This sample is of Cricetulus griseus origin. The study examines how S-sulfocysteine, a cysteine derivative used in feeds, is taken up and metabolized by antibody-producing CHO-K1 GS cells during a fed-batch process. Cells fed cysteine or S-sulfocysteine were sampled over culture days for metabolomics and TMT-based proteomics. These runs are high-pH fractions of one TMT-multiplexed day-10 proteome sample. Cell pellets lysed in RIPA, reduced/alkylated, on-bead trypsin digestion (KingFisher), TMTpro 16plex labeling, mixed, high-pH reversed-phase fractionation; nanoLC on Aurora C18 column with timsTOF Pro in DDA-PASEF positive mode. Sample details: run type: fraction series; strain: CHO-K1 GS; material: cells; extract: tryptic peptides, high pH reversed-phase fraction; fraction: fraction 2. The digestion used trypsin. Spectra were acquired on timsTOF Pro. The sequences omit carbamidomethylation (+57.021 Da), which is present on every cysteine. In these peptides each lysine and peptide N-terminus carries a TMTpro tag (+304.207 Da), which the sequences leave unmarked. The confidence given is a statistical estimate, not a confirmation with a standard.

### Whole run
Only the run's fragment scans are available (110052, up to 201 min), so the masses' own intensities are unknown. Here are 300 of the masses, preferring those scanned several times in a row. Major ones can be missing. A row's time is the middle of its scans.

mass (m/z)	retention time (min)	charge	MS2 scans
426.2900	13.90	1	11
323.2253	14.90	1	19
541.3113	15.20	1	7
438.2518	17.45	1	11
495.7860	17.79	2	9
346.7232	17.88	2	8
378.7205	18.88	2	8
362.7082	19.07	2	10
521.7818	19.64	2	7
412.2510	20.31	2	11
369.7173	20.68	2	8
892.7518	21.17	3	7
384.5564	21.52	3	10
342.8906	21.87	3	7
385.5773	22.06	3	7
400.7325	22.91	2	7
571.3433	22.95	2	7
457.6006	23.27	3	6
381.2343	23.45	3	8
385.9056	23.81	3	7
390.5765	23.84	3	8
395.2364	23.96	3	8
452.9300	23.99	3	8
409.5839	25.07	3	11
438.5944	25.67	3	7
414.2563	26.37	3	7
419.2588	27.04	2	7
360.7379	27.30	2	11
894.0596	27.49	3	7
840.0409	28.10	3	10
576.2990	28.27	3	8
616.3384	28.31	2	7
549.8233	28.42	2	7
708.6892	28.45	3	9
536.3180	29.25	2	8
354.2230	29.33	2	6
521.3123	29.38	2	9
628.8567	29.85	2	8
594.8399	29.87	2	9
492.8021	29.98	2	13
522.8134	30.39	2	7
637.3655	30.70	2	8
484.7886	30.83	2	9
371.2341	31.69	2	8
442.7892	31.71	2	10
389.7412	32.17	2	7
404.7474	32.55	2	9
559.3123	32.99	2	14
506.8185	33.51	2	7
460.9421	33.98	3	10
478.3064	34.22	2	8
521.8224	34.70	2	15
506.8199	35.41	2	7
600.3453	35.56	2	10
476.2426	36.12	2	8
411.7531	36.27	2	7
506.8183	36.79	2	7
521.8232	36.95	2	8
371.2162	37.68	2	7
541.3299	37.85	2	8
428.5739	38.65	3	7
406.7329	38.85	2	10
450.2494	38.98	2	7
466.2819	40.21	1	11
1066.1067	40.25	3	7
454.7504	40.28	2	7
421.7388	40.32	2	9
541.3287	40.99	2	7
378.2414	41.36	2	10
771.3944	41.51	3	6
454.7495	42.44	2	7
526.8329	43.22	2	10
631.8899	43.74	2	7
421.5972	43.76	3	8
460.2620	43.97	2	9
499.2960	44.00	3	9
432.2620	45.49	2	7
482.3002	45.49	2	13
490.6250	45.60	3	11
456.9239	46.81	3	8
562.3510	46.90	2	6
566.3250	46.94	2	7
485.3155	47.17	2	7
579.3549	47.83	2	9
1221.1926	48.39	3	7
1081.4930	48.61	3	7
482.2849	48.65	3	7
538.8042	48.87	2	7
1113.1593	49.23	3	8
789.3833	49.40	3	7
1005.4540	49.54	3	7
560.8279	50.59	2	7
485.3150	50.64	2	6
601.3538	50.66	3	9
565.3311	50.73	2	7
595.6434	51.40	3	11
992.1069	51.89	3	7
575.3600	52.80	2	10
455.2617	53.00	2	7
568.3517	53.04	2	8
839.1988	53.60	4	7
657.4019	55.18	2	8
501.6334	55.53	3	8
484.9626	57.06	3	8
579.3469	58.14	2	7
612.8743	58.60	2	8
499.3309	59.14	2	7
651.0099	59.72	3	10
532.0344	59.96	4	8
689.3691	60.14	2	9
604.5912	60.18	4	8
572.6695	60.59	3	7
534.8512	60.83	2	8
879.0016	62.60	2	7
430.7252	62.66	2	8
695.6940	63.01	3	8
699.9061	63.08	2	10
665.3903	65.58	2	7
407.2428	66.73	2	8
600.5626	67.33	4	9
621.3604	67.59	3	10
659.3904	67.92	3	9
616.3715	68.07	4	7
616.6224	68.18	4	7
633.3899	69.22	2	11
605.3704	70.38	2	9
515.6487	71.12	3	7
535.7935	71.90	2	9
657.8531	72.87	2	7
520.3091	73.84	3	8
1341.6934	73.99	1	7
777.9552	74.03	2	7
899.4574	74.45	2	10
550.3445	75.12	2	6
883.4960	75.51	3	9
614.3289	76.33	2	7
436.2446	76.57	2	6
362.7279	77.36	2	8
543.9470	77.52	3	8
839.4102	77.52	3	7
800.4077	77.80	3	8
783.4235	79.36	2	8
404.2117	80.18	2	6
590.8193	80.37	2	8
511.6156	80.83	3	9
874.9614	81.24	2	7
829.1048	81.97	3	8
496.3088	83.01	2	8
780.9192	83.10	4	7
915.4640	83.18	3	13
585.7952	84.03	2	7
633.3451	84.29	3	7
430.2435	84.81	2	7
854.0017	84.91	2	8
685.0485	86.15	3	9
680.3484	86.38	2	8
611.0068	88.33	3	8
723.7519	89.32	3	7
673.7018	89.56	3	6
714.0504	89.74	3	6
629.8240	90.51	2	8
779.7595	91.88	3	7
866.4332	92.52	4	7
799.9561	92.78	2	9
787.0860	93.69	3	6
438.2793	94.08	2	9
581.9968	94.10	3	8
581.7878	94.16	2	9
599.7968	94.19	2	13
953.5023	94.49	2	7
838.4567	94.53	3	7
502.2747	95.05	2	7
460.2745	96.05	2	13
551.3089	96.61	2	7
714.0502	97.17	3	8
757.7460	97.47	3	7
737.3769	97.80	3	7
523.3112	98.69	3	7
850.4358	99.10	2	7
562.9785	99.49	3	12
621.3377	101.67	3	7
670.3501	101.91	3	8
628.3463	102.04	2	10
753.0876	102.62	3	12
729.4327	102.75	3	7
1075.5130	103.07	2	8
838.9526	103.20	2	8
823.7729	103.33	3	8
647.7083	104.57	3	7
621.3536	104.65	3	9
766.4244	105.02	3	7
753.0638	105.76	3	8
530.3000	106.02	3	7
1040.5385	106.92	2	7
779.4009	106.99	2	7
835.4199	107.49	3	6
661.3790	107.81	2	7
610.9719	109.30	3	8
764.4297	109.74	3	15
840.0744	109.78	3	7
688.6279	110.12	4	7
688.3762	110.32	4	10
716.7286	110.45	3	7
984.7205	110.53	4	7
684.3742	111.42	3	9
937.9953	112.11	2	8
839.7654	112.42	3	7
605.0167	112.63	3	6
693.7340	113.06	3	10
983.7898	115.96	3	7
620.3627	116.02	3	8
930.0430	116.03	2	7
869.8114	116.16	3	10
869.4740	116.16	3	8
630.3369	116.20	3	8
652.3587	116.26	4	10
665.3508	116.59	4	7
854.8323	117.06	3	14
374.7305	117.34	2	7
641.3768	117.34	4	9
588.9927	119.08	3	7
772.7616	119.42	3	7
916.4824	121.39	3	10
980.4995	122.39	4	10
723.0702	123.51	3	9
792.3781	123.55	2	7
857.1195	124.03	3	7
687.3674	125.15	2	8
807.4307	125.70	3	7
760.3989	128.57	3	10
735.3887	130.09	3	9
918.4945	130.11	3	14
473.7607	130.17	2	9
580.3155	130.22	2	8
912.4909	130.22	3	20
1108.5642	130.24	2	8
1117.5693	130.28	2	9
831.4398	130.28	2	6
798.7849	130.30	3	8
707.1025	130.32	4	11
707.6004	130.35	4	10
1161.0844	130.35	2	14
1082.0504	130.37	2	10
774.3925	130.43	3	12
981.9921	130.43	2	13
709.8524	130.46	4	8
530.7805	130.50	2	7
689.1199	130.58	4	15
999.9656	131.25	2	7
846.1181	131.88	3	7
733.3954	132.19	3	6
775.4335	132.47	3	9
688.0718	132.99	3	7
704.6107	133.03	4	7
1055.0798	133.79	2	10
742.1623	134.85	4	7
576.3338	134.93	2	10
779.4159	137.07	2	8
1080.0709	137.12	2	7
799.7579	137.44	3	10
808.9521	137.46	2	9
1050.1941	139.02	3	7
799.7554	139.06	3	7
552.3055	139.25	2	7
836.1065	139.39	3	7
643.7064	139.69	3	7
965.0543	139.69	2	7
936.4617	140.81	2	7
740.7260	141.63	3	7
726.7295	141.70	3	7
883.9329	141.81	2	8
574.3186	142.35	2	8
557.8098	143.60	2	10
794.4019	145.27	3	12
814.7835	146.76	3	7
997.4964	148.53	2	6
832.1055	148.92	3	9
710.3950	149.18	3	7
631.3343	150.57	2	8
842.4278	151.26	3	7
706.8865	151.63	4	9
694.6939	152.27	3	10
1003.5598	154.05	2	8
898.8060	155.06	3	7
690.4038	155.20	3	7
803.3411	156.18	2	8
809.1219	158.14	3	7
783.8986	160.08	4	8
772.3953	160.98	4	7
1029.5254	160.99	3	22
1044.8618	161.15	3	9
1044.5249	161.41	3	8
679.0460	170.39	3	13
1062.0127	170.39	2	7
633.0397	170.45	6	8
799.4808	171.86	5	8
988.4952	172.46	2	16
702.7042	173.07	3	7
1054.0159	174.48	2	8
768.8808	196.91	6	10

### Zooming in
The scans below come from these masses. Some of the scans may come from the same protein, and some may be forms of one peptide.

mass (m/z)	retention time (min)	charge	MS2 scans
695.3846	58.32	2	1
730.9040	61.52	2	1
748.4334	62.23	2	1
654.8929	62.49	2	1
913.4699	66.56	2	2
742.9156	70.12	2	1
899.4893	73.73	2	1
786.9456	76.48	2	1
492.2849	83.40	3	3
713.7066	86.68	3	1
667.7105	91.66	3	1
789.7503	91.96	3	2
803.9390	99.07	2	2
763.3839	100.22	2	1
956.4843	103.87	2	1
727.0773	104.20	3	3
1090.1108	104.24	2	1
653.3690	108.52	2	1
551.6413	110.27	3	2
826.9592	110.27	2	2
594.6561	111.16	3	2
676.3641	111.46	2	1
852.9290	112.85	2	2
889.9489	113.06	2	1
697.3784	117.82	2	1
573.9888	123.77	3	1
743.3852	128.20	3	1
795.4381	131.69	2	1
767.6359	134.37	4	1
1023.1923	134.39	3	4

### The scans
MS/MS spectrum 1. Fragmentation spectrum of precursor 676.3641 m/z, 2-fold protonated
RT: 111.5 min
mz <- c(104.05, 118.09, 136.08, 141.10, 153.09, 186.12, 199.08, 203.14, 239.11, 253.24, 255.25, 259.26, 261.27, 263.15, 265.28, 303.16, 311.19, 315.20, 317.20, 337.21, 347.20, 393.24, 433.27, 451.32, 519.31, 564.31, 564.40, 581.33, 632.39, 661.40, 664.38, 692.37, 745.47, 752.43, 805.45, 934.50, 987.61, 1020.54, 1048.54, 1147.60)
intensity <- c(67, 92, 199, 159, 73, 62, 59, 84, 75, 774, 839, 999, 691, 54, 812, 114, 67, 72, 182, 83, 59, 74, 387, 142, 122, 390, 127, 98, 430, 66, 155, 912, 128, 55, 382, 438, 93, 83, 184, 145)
Fragment annotation:
mz,ion
118.09,y1 +V
433.27,b1 +Q
564.31,b2 +M
692.37,b3 +Q
805.45,b4 +L
934.50,b5 +E
1048.54,b6 +N
1147.60,b7 +V
664.38,a3
1020.54,a6
104.05,imm. M
Putative IDs: {"QMQLENVSV": "near certain"}
Source protein: Filamin, alpha (Flna, A0A8C2LZW1)

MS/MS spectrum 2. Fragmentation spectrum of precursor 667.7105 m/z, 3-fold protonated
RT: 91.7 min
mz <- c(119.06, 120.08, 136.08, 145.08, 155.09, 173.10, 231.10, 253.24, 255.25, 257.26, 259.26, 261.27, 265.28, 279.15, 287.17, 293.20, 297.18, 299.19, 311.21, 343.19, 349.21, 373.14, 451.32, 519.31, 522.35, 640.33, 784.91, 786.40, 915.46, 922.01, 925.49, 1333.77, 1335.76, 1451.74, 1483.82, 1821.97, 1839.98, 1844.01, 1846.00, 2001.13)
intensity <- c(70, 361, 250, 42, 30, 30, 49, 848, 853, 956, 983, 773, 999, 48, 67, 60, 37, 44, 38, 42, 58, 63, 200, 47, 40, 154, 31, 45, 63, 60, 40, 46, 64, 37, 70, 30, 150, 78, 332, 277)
Fragment annotation:
mz,ion
451.32,y1 +K
519.31,b2 +VD
1451.74,b10
2001.13,precursor
120.08,imm. F
Putative IDs: {"VDVGRDQEFTVK": "very likely"}
Source protein: Filamin, alpha (Flna, A0A8C2LZW1)

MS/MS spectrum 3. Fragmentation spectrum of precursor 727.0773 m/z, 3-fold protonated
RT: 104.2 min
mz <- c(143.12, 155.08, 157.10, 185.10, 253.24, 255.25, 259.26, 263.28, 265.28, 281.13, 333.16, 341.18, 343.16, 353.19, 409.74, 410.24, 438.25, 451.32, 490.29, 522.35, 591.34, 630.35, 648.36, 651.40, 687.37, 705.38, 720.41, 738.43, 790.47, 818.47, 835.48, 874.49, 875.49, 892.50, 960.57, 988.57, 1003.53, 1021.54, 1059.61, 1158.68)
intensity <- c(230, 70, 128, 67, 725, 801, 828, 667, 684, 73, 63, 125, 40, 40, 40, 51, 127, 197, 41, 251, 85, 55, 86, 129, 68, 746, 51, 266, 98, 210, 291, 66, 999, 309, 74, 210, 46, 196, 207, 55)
Fragment annotation:
mz,ion
451.32,y1 +K
522.35,y2 +A
651.40,y3 +E
738.43,y4 +S
835.48,y5 +P
892.50,y6 +G
1021.54,y7 +E
490.29,b3 +GAG
591.34,b4 +T
648.36,b5 +G
705.38,b6 +G
818.47,b7 +L
875.49,b8 +G
988.57,b9 +L
1059.61,b10 +A
1158.68,b11 +V
720.41,y4-18
874.49,y6-18
1003.53,y7-18
630.35,b5-18
687.37,b6-18
790.47,a7
960.57,a9
Putative IDs: {"GAGTGGLGLAVEGPSEAK": "near certain"}
Source protein: Filamin, alpha (Flna, A0A8C2LZW1)

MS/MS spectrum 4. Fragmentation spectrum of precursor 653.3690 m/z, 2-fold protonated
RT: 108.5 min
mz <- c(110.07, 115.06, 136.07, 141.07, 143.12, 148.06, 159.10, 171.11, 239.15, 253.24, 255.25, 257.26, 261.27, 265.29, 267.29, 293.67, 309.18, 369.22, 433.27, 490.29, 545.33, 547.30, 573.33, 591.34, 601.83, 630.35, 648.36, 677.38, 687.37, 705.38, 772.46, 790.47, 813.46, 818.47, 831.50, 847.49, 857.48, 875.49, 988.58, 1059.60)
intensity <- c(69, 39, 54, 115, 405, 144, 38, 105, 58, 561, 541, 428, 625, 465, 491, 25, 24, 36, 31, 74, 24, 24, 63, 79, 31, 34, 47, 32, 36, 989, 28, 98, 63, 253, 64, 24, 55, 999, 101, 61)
Compared with scan 3, this peptide measures about 873.49 Da lighter. Recurring here: scan 3's b3, b4, b5, b6, b7, b8, b9 and b10. Moved by the same mass: scan 3's y7 to 148.06 (y1 here).
Fragment annotation:
mz,ion
148.06,y1 +E
433.27,b2 +GA
490.29,b3 +G
591.34,b4 +T
648.36,b5 +G
705.38,b6 +G
818.47,b7 +L
875.49,b8 +G
988.58,b9 +L
1059.60,b10 +A
573.33,b4-18
630.35,b5-18
687.37,b6-18
857.48,b8-18
677.38,a6
790.47,a7
847.49,a8
Putative IDs: {"GAGTGGLGLAVE": "near certain"}
Source protein: Filamin, alpha (Flna, A0A8C2LZW1)

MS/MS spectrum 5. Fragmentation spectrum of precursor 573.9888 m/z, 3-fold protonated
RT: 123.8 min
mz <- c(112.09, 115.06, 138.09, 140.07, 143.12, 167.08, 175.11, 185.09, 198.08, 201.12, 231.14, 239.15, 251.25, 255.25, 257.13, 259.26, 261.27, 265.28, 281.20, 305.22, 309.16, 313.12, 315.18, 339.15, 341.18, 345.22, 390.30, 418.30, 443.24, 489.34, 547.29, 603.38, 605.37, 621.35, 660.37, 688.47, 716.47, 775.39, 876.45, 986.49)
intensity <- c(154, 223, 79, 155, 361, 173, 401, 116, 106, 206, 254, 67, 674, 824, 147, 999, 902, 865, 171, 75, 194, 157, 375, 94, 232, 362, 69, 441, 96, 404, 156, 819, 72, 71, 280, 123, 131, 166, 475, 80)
Fragment annotation:
mz,ion
345.22,y3 +GLR
547.29,y5 +SD
660.37,y6 +L
775.39,y7 +D
876.45,y8 +T
418.30,b1 +I
489.34,b2 +A
603.38,b3 +N
716.47,b4 +L
986.49,y9-18
390.30,a1
688.47,a4
112.09,imm. R-17
305.22,intact tag
Putative IDs: {"IANLQTDLSDGLR": "near certain"}
Source protein: Filamin, alpha (Flna, A0A8C2LZW1)

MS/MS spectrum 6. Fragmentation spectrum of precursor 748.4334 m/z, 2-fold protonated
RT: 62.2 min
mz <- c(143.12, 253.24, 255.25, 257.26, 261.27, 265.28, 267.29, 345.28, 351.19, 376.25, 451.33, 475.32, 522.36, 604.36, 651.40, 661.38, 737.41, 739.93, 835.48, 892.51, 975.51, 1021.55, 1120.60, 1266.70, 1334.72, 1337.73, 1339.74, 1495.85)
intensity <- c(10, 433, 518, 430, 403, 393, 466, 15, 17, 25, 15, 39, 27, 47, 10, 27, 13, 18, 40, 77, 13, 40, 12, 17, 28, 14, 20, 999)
Against scan 3, the neutral mass is about 683.36 Da lighter. Shared peaks include that scan's y1, y2, y3, y5, y6 and y7. Moved by the same mass: that scan's b10 to 376.25 (b1 here), b11 to 475.32 (b2 here).
Fragment annotation:
mz,ion
451.33,y1 +K
522.36,y2 +A
651.40,y3 +E
835.48,y5 +PS
892.51,y6 +G
1021.55,y7 +E
1120.60,y8 +V
376.25,b1 +A
475.32,b2 +V
604.36,b3 +E
661.38,b4 +G
739.93,precursor-17^2
1495.85,precursor
Putative IDs: {"AVEGPSEAK": "very likely"}
Source protein: Filamin, alpha (Flna, A0A8C2LZW1)

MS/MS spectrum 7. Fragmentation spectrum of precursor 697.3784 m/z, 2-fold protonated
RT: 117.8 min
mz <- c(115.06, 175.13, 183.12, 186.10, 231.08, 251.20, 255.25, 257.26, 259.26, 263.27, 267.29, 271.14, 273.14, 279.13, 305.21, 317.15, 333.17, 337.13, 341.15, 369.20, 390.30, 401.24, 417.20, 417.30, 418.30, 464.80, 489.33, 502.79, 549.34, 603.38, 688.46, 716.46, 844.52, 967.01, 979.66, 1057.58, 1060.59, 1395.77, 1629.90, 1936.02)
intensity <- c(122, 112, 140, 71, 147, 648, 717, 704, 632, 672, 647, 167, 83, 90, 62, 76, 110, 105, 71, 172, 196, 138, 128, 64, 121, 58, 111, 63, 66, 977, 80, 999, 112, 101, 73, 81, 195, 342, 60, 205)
Compared with scan 5, this peptide measures about 326.20 Da lighter. Shared peaks include that scan's b1, b2, b3 and b4.
Fragment annotation:
mz,ion
418.30,b1 +I
489.33,b2 +A
603.38,b3 +N
716.46,b4 +L
844.52,b5 +Q
1060.59,b7 +TD
390.30,a1
305.21,intact tag
Putative IDs: {"IANLQTDLSD": "near certain"}
Source protein: Filamin, alpha (Flna, A0A8C2LZW1)

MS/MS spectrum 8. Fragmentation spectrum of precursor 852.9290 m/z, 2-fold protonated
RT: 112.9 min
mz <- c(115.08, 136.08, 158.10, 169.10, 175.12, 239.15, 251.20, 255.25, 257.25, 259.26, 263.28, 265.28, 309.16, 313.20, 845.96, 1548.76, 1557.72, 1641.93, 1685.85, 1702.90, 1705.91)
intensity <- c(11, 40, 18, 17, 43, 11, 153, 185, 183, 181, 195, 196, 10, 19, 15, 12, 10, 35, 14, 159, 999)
Fragment annotation:
mz,ion
175.12,y1 +R
158.10,y1-17
136.08,imm. Y
Putative IDs: {"YGGDEIPFSPYR": "toss-up"}
Source protein: Filamin, alpha (Flna, A0A8C2LZW1), if the peptide is right

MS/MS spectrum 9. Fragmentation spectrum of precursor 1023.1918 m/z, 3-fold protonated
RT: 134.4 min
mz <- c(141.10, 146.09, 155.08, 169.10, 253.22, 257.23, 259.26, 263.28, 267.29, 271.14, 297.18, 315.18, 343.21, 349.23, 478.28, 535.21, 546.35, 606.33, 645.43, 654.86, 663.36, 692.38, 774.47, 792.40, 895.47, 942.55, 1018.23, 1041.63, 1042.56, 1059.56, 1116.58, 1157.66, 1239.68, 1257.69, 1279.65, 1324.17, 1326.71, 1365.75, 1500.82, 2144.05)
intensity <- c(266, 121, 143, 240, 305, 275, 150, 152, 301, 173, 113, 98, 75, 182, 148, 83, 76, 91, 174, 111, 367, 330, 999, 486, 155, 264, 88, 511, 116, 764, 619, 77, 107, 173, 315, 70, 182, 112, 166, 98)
Fragment annotation:
mz,ion
478.28,y4
606.33,y5 +Q
663.36,y6 +G
792.40,y7 +E
1059.56,y10 +PGI
1116.58,y11 +G
1279.65,y12 +Y
546.35,b2 +LQ
645.43,b3 +V
774.47,b4 +E
942.55,b6 +PA
1041.63,b7 +V
1257.69,b9 +DT
1500.82,b12 +SGV
1239.68,b9-18
1326.71,b10-18
141.10,int PA-28
155.08,int GP
169.10,int PA
Putative IDs: {"LQVEPAVDTSGVQCYGPGIEGQGVFR": "near certain"}
Source protein: Filamin, alpha (Flna, A0A8C2LZW1)

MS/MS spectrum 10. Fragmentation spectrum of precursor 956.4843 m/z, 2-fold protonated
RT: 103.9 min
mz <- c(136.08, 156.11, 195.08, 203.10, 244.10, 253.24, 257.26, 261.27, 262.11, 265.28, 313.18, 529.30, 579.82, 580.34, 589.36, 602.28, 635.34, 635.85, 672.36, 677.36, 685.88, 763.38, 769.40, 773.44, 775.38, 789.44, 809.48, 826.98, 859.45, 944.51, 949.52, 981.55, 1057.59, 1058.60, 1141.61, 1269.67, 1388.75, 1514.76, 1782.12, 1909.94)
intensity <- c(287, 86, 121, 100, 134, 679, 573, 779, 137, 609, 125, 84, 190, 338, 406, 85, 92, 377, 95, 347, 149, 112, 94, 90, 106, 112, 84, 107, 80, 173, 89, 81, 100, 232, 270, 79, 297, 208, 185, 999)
Fragment annotation:
mz,ion
262.11,y2 +QD
589.36,b3 +VAN
773.44,b5 +PS
944.51,b7 +GN
1057.59,b8 +L
1388.75,b11 +TET
1141.61,b9-17
1269.67,b10-18
Putative IDs: {"VANPSGNLTETYVQD": "very likely"}
Source protein: Filamin, alpha (Flna, A0A8C2LZW1)

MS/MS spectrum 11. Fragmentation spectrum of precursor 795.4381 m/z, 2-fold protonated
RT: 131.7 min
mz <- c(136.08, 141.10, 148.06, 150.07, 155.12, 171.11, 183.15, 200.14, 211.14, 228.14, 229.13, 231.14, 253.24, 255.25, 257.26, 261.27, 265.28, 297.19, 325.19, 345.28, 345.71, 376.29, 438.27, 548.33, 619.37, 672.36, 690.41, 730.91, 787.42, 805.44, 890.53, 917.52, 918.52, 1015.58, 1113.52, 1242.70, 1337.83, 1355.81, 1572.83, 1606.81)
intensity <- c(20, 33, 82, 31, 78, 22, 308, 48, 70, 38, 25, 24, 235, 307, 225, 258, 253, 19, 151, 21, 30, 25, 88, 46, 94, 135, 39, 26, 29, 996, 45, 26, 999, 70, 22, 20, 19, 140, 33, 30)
Fragment annotation:
mz,ion
148.06,y1 +E
672.36,y6
548.33,b3 +VGS
619.37,b4 +A
690.41,b5 +A
805.44,b6 +D
918.52,b7 +I
1015.58,b8 +P
1242.70,b10 +IN
787.42,b6-18
376.29,a1
890.53,a7
183.15,int IP-28
211.14,int IP
325.19,int PIN
438.27,int IPIN
Putative IDs: {"VGSAADIPINISE": "near certain"}
Source protein: Filamin, alpha (Flna, A0A8C2LZW1)

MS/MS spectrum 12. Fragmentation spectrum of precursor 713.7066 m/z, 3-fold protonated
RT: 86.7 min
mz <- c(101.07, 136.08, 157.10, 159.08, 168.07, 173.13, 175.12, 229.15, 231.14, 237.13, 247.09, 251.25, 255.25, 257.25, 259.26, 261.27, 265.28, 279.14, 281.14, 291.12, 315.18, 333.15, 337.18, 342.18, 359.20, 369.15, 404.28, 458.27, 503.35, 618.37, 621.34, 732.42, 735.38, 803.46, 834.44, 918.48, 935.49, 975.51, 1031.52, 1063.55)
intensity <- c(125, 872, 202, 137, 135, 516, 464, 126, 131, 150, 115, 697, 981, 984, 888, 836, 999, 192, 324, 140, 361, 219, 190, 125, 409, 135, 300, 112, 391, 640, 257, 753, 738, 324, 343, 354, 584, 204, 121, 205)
Fragment annotation:
mz,ion
175.12,y1 +R
359.20,y3 +PS
458.27,y4 +V
621.34,y5 +Y
735.38,y6 +N
834.44,y7 +V
935.49,y8 +T
1063.55,y9 +Q
404.28,b1 +V
503.35,b2 +V
618.37,b3 +D
732.42,b4 +N
803.46,b5 +A
918.48,b6 +D
975.51,b7 +G
342.18,y3-17
101.07,imm. Q
136.08,imm. Y
Putative IDs: {"VVDNADGTQTVNYVPSR": "near certain"}
Source protein: Filamin, alpha (Flna, A0A8C2LZW1)

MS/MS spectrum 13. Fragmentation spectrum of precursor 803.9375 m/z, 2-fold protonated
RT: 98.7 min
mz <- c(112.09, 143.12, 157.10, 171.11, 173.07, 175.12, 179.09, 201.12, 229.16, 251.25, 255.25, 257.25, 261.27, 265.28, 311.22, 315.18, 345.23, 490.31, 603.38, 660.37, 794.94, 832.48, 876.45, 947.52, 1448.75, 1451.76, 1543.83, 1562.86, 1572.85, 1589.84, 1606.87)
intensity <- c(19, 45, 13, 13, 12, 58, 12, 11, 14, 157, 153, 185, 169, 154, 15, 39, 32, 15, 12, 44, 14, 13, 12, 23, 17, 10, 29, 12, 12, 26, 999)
Relative to scan 5, this peptide measures about 113.08 Da lighter. Recurring here: that scan's y3, y6 and y8. Shifted by that mass: scan 5's b4 to 603.38 (b3 here).
Fragment annotation:
mz,ion
175.12,y1 +R
345.23,y3 +GL
660.37,y6 +LSD
876.45,y8 +TD
603.38,b3 +ANL
832.48,b5 +QT
947.52,b6 +D
794.94,precursor-18^2
1606.87,precursor
112.09,imm. R-17
Putative IDs: {"ANLQTDLSDGLR": "very likely"}
Source protein: Filamin, alpha (Flna, A0A8C2LZW1)

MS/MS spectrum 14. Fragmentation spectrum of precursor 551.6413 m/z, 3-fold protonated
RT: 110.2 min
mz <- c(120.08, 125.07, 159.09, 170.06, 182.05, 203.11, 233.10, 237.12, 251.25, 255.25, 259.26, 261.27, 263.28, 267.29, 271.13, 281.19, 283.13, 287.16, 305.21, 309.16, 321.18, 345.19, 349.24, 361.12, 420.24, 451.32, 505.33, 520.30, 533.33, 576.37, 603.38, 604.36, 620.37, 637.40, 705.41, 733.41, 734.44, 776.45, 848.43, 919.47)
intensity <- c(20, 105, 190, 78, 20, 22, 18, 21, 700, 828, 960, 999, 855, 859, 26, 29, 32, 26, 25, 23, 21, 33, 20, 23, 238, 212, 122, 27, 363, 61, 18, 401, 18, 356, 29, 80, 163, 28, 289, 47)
Fragment annotation:
mz,ion
451.32,y1 +K
637.40,y2 +W
420.24,b1 +D
533.33,b2 +L
604.36,b3 +A
733.41,b4 +E
848.43,b5 +D
919.47,b6 +A
620.37,y2-17
505.33,a2
576.37,a3
705.41,a4
159.09,imm. W
305.21,intact tag
Putative IDs: {"DLAEDAPWK": "near certain"}
Source protein: Filamin, alpha (Flna, A0A8C2LZW1)

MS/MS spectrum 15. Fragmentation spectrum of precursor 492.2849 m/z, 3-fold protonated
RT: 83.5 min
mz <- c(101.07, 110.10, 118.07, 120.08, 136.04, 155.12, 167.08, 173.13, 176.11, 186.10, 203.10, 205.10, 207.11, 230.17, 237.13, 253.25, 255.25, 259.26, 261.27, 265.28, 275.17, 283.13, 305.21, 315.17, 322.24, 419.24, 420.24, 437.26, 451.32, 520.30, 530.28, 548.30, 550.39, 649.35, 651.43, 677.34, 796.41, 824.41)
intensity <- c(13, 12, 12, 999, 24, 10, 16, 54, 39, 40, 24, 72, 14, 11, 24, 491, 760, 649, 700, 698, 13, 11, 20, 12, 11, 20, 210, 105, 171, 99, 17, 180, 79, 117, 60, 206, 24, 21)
Fragment annotation:
mz,ion
451.32,y1 +K
550.39,y2 +V
651.43,y3 +T
420.24,b1 +D
548.30,b2 +Q
677.34,b3 +E
824.41,b4 +F
530.28,b2-18
520.30,a2
649.35,a3
796.41,a4
101.07,imm. Q
120.08,imm. F
305.21,intact tag
Putative IDs: {"DQEFTVK": "near certain"}
Source protein: Filamin, alpha (Flna, A0A8C2LZW1)

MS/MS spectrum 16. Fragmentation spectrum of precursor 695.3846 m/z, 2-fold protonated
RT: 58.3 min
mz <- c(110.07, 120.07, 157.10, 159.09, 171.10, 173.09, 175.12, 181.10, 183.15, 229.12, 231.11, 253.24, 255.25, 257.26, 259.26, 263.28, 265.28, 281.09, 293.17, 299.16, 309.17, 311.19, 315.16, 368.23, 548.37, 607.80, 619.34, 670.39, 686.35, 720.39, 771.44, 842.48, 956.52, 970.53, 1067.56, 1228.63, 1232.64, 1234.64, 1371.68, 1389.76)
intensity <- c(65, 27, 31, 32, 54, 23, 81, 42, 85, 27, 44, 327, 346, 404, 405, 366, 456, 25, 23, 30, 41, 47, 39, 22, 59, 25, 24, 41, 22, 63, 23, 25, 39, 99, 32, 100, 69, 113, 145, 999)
Fragment annotation:
mz,ion
175.12,y1 +R
670.39,y6
771.44,y7 +T
842.48,y8 +A
970.53,y9 +Q
619.34,b3 +DQA
720.39,b4 +T
368.23,y3-17
1389.76,precursor
Putative IDs: {"DQATPTSPIR": "very likely"}
Source protein: Filamin, alpha (Flna, A0A8C2LZW1)

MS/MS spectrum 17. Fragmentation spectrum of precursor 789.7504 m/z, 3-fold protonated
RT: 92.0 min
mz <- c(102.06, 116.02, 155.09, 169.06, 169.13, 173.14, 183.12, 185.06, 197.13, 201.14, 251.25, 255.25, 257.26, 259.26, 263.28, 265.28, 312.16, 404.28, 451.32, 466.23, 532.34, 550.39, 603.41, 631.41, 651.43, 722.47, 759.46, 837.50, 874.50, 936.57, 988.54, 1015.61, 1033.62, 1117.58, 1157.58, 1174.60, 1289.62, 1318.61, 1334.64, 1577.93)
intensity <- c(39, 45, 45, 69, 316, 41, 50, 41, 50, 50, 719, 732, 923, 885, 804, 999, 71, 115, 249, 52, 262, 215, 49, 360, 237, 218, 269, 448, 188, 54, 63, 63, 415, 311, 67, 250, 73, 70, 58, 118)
Fragment annotation:
mz,ion
451.32,y1 +K
550.39,y2 +V
651.43,y3 +T
722.47,y4 +A
837.50,y5 +D
936.57,y6 +V
1033.62,y7 +P
404.28,b1 +V
532.34,b2 +Q
631.41,b3 +V
759.46,b4 +Q
874.50,b5 +D
988.54,b6 +N
1117.58,b7 +E
1174.60,b8 +G
1334.64,b9 +C
1015.61,y7-18
1157.58,b8-17
603.41,a3
312.16,int PVD
Putative IDs: {"VQVQDNEGCPVDATVK": "near certain"}
Source protein: Filamin, alpha (Flna, A0A8C2LZW1)

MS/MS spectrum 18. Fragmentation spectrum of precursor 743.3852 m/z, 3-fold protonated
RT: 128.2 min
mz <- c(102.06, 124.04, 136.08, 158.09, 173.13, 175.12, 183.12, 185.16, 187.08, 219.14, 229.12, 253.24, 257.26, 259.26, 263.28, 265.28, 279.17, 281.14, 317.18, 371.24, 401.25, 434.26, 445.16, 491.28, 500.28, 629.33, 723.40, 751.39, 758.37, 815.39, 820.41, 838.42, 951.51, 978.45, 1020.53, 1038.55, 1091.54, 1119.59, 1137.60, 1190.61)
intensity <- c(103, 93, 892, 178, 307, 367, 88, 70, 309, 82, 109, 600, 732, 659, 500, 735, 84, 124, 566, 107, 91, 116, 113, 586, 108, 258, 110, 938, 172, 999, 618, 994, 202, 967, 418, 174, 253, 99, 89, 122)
Fragment annotation:
mz,ion
175.12,y1 +R
371.24,y3 +VP
500.28,y4 +E
629.33,y5 +E
758.37,y6 +E
815.39,y7 +G
978.45,y8 +Y
1091.54,y9 +L
1190.61,y10 +V
434.26,b1 +E
491.28,b2 +G
751.39,b4 +PY
838.42,b5 +S
951.51,b6 +I
1038.55,b7 +S
1137.60,b8 +V
158.09,y1-17
820.41,b5-18
1020.53,b7-18
1119.59,b8-18
723.40,a4
445.16,int GEEE
136.08,imm. Y
Putative IDs: {"EGPYSISVLYGEEEVPR": "near certain"}
Source protein: Filamin, alpha (Flna, A0A8C2LZW1)

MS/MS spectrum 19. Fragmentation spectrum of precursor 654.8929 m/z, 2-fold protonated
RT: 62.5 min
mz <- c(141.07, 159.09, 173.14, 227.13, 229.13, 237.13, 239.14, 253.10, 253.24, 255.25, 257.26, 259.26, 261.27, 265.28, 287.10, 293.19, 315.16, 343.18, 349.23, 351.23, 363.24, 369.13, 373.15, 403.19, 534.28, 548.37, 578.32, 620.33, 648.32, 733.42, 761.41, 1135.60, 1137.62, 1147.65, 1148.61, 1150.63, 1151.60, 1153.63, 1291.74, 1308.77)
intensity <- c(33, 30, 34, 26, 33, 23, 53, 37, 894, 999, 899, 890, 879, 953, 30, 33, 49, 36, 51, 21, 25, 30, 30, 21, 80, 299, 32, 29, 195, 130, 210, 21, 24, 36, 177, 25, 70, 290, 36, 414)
Fragment annotation:
mz,ion
548.37,y2 +PK
534.28,b3 +GGD
648.32,b4 +N
761.41,b5 +I
733.42,a5
1308.77,precursor
Putative IDs: {"GGDNIPK": "long shot"}
Source protein: Filamin, alpha (Flna, A0A8C2LZW1), if the peptide is right

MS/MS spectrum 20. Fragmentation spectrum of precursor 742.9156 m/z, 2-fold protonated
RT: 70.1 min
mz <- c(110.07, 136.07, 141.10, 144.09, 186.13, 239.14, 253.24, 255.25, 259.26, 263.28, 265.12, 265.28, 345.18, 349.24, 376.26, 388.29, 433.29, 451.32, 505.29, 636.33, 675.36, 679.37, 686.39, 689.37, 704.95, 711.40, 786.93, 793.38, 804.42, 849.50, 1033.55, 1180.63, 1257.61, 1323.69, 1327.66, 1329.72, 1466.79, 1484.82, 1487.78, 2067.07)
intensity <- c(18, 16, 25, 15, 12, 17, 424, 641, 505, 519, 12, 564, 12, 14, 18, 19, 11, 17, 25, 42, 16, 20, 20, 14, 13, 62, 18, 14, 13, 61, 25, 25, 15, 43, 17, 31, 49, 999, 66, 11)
Fragment annotation:
mz,ion
451.32,y1 +K
849.50,y5
376.26,b1 +A
505.29,b2 +E
636.33,b3 +M
804.42,b5 +PA
1484.82,precursor
Putative IDs: {"AEMPATEK": "toss-up"}
Source protein: Filamin, alpha (Flna, A0A8C2LZW1), if the peptide is right

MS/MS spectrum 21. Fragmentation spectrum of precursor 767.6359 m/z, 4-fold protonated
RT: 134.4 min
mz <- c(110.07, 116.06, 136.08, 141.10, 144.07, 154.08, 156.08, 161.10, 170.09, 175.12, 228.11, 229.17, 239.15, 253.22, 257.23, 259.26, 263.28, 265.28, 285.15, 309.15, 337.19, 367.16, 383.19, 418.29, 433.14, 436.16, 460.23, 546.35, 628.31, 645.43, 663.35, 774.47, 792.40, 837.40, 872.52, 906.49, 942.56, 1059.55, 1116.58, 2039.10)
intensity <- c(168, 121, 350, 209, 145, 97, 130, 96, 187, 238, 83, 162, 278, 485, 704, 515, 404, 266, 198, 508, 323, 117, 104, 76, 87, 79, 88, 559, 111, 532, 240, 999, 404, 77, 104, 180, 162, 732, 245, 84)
The same neutral mass as scan 9, at another charge and at about the same time. Recurring here: that scan's b2, b3, b4, b6, y6, y7, y10 and y11.
Fragment annotation:
mz,ion
175.12,y1 +R
663.35,y6
792.40,y7 +E
1059.55,y10 +PGI
1116.58,y11 +G
418.29,b1 +L
546.35,b2 +Q
645.43,b3 +V
774.47,b4 +E
942.56,b6 +PA
285.15,int GVQ
383.19,int PAVD
136.08,imm. Y
Putative IDs: {"LQVEPAVDTSGVQCYGPGIEGQGVFR": "very likely"}
Source protein: Filamin, alpha (Flna, A0A8C2LZW1)

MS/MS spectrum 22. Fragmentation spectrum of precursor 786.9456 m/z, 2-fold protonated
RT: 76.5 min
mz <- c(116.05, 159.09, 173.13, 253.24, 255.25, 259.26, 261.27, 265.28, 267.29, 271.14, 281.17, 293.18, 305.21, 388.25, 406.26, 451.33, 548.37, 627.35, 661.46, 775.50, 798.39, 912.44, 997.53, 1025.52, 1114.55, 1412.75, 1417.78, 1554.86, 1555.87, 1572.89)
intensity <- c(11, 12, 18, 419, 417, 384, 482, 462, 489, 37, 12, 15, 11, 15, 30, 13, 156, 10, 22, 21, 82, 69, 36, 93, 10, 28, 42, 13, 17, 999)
Fragment annotation:
mz,ion
548.37,y2 +PK
661.46,y3 +I
775.50,y4 +N
388.25,y4^2
406.26,b1 +T
798.39,b5
912.44,b6 +N
1025.52,b7 +I
997.53,a7
1572.89,precursor
Putative IDs: {"TYGGDNIPK": "likely"}
Source protein: Filamin, alpha (Flna, A0A8C2LZW1), if the peptide is right

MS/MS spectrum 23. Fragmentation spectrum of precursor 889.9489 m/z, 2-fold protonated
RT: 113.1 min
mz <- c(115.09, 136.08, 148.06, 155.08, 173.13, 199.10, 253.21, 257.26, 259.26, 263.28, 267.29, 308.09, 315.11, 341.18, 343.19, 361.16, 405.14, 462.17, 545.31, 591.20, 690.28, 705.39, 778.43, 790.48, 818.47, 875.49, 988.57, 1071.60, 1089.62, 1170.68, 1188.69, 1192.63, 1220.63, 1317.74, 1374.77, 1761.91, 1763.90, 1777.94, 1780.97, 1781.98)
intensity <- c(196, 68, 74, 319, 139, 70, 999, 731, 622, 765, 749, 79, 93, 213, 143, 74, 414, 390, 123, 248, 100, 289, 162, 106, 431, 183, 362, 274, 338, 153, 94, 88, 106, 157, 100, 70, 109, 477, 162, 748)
Fragment annotation:
mz,ion
148.06,y1 +E
308.09,y2 +C
405.14,y3 +P
462.17,y4 +G
591.20,y5 +E
690.28,y6 +V
705.39,b6
818.47,b7 +L
875.49,b8 +G
988.57,b9 +L
1089.62,b10 +T
1188.69,b11 +V
1317.74,b12 +E
1374.77,b13 +G
1071.60,b10-18
1170.68,b11-18
790.48,a7
315.11,int GPC
Putative IDs: {"GAGTGGLGLTVEGPCE": "near certain"}
Source protein: Filamin, alpha (Flna, A0A8C2LZW1)

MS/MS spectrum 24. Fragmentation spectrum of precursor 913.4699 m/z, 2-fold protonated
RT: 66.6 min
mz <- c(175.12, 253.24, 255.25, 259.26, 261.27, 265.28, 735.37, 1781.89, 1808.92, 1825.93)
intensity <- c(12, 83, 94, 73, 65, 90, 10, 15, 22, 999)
Fragment annotation:
mz,ion
175.12,y1 +R
735.37,y6
1825.93,precursor
Putative IDs: {"NADGTQTVNYVPSR": "toss-up"}
Source protein: Filamin, alpha (Flna, A0A8C2LZW1), if the peptide is right

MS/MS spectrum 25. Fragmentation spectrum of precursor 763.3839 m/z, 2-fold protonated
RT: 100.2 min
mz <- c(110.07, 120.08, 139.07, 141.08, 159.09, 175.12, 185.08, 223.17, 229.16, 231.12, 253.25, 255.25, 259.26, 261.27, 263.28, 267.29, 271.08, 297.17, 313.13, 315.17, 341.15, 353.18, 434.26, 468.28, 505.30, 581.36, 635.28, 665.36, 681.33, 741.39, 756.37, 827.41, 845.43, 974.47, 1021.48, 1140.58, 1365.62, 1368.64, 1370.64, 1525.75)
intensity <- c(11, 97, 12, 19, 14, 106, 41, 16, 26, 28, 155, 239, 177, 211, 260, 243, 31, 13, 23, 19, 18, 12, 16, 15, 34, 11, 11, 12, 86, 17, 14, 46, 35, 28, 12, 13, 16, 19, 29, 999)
Fragment annotation:
mz,ion
175.12,y1 +R
681.33,y5
1021.48,y8 +PQD
434.26,b1 +E
505.30,b2 +A
845.43,b5 +PQD
827.41,b5-18
1525.75,precursor
120.08,imm. F
Putative IDs: {"EAPQDFFPDR": "very likely"}
Source protein: Filamin, alpha (Flna, A0A8C2LZW1)

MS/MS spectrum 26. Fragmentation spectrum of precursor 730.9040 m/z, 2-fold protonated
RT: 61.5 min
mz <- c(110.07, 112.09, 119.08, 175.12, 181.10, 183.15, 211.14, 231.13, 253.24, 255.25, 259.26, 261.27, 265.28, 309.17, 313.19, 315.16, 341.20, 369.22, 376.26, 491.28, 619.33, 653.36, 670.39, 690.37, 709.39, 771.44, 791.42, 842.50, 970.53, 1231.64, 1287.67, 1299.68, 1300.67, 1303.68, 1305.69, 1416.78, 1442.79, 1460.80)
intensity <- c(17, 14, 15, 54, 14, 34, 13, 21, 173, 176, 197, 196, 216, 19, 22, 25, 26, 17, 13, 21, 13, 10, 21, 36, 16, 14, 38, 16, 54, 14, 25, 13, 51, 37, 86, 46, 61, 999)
Compared with scan 16, the neutral mass is about 71.04 Da heavier. The peaks in common include scan 16's y1, y6, y7 and y9. Moved by the same mass: that scan's b3 to 690.37 (b4 here), b4 to 791.42 (b5 here).
Fragment annotation:
mz,ion
175.12,y1 +R
670.39,y6
771.44,y7 +T
970.53,y9 +QA
376.26,b1 +A
491.28,b2 +D
690.37,b4 +QA
791.42,b5 +T
653.36,y6-17
1460.80,precursor
112.09,imm. R-17
Putative IDs: {"ADQATPTSPIR": "very likely"}
Source protein: Filamin, alpha (Flna, A0A8C2LZW1)

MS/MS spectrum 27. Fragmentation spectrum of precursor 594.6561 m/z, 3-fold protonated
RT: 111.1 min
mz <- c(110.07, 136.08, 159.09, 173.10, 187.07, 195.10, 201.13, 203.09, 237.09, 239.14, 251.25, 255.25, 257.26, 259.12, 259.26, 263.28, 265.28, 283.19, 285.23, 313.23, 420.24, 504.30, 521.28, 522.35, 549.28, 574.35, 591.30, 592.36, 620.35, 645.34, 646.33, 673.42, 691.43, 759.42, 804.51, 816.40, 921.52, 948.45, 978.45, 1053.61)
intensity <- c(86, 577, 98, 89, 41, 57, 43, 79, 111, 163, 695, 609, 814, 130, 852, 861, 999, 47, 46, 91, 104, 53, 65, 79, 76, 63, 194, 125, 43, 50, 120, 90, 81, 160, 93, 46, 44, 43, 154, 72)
Fragment annotation:
mz,ion
978.45,y8
592.36,b3 +SIS
691.43,b4 +V
804.51,b5 +L
574.35,b3-18
673.42,b4-18
136.08,imm. Y
Putative IDs: {"SISVLYGEEEVPR": "toss-up"}
Source protein: Filamin, alpha (Flna, A0A8C2LZW1), if the peptide is right

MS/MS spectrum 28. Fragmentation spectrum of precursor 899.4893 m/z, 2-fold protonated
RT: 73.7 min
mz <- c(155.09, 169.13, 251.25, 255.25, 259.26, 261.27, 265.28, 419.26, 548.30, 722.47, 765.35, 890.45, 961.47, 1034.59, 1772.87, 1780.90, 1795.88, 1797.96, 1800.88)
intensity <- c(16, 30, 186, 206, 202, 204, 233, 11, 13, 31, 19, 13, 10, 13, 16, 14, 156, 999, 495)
Fragment annotation:
mz,ion
722.47,y4
419.26,b1 +N
548.30,b2 +E
765.35,b4 +GC
961.47,b6 +PV
1797.96,precursor
Putative IDs: {"NEGCPVDATVK": "very likely"}
Source protein: Filamin, alpha (Flna, A0A8C2LZW1)

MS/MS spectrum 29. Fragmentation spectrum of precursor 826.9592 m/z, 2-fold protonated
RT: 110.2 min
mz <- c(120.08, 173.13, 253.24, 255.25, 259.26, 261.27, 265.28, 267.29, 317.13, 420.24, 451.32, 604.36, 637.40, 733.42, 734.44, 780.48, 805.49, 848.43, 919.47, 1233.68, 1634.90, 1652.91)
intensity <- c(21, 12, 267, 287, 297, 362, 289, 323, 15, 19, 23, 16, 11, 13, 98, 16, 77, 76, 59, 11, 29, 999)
The same neutral mass as scan 14, in a different charge state and at about the same time. Shared peaks include scan 14's b1, b3, b5, b6, y1 and y2.
Fragment annotation:
mz,ion
451.32,y1 +K
637.40,y2 +W
734.44,y3 +P
805.49,y4 +A
1233.68,y8
420.24,b1 +D
604.36,b3 +LA
848.43,b5 +ED
919.47,b6 +A
1652.91,precursor
Putative IDs: {"DLAEDAPWK": "very likely"}
Source protein: Filamin, alpha (Flna, A0A8C2LZW1)

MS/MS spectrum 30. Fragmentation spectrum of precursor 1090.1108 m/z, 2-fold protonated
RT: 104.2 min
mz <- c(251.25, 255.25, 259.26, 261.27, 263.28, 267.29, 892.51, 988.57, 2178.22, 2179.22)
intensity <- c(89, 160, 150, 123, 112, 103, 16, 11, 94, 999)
Fragment annotation:
mz,ion
892.51,y6
988.57,b9
2179.22,precursor
Putative IDs: {"GAGTGGLGLAVEGPSEAK": "toss-up"}
Source protein: Filamin, alpha (Flna, A0A8C2LZW1), if the peptide is right

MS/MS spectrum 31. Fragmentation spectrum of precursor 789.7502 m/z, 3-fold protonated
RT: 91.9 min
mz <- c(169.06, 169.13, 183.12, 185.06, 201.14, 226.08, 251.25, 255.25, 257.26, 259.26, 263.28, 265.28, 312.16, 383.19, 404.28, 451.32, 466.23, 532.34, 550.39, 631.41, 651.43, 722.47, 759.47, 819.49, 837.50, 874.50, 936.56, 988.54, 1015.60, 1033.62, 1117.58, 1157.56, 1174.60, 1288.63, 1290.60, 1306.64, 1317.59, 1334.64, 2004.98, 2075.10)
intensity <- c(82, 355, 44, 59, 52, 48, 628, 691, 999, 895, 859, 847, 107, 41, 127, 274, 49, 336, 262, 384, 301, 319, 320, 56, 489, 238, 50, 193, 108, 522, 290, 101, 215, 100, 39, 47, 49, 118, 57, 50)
Same precursor as scan 17 and at about the same time. The peaks in common include scan 17's b9, y1, y2, y3, y4, y5, y6 and y7.
Fragment annotation:
mz,ion
451.32,y1 +K
550.39,y2 +V
651.43,y3 +T
722.47,y4 +A
837.50,y5 +D
936.56,y6 +V
1033.62,y7 +P
404.28,b1 +V
532.34,b2 +Q
631.41,b3 +V
759.47,b4 +Q
874.50,b5 +D
988.54,b6 +N
1117.58,b7 +E
1174.60,b8 +G
1334.64,b9 +C
819.49,y5-18
1015.60,y7-18
1157.56,b8-17
1317.59,b9-17
1306.64,a9
312.16,int PVD
383.19,int PVDA
Putative IDs: {"VQVQDNEGCPVDATVK": "near certain"}
Source protein: Filamin, alpha (Flna, A0A8C2LZW1)

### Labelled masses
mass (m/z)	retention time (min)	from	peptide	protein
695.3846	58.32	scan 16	DQATPTSPIR	Flna
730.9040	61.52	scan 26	ADQATPTSPIR	Flna
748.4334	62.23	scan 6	AVEGPSEAK	Flna
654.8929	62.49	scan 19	GGDNIPK (only a guess)	Flna, if the peptide is right
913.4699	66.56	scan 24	NADGTQTVNYVPSR (uncertain)	Flna, if the peptide is right
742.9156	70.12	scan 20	AEMPATEK (uncertain)	Flna, if the peptide is right
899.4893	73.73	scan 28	NEGCPVDATVK	Flna
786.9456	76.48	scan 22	TYGGDNIPK (uncertain)	Flna, if the peptide is right
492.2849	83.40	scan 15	DQEFTVK	Flna
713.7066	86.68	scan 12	VVDNADGTQTVNYVPSR	Flna
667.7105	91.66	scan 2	VDVGRDQEFTVK	Flna
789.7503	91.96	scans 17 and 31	VQVQDNEGCPVDATVK	Flna
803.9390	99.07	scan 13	ANLQTDLSDGLR	Flna
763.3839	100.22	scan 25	EAPQDFFPDR	Flna
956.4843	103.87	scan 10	VANPSGNLTETYVQD	Flna
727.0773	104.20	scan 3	GAGTGGLGLAVEGPSEAK	Flna
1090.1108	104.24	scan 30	GAGTGGLGLAVEGPSEAK (uncertain)	Flna, if the peptide is right
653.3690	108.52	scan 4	GAGTGGLGLAVE	Flna
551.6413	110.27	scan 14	DLAEDAPWK	Flna
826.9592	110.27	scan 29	DLAEDAPWK	Flna
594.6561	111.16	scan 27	SISVLYGEEEVPR (only a guess)	Flna, if the peptide is right
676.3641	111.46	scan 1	QMQLENVSV	Flna
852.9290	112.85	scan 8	YGGDEIPFSPYR (uncertain)	Flna, if the peptide is right
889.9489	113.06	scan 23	GAGTGGLGLTVEGPCE	Flna
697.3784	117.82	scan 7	IANLQTDLSD	Flna
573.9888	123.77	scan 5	IANLQTDLSDGLR	Flna
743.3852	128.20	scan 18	EGPYSISVLYGEEEVPR	Flna
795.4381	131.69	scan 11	VGSAADIPINISE	Flna
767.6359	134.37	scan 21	LQVEPAVDTSGVQCYGPGIEGQGVFR	Flna
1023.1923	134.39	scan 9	LQVEPAVDTSGVQCYGPGIEGQGVFR	Flna

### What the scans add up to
- Scans 1, 2, 3, 4, 5, 6, 7, 9, 10, 11, 12, 13, 14, 15, 16, 17, 18, 21, 23, 25, 26, 28, 29 and 31: 21 peptides of Filamin, alpha (Flna, A0A8C2LZW1). These scans cover residues 34-42, 64-76, 101-109, 665-674, 709-724, 853-863, 983-994, 1094-1109, 1247-1272, 1297-1311, 1382-1399, 1499-1532 and 1965-1977 of its 2647 residues. Scans 8, 19, 20, 22, 24, 27 and 30 may belong here too.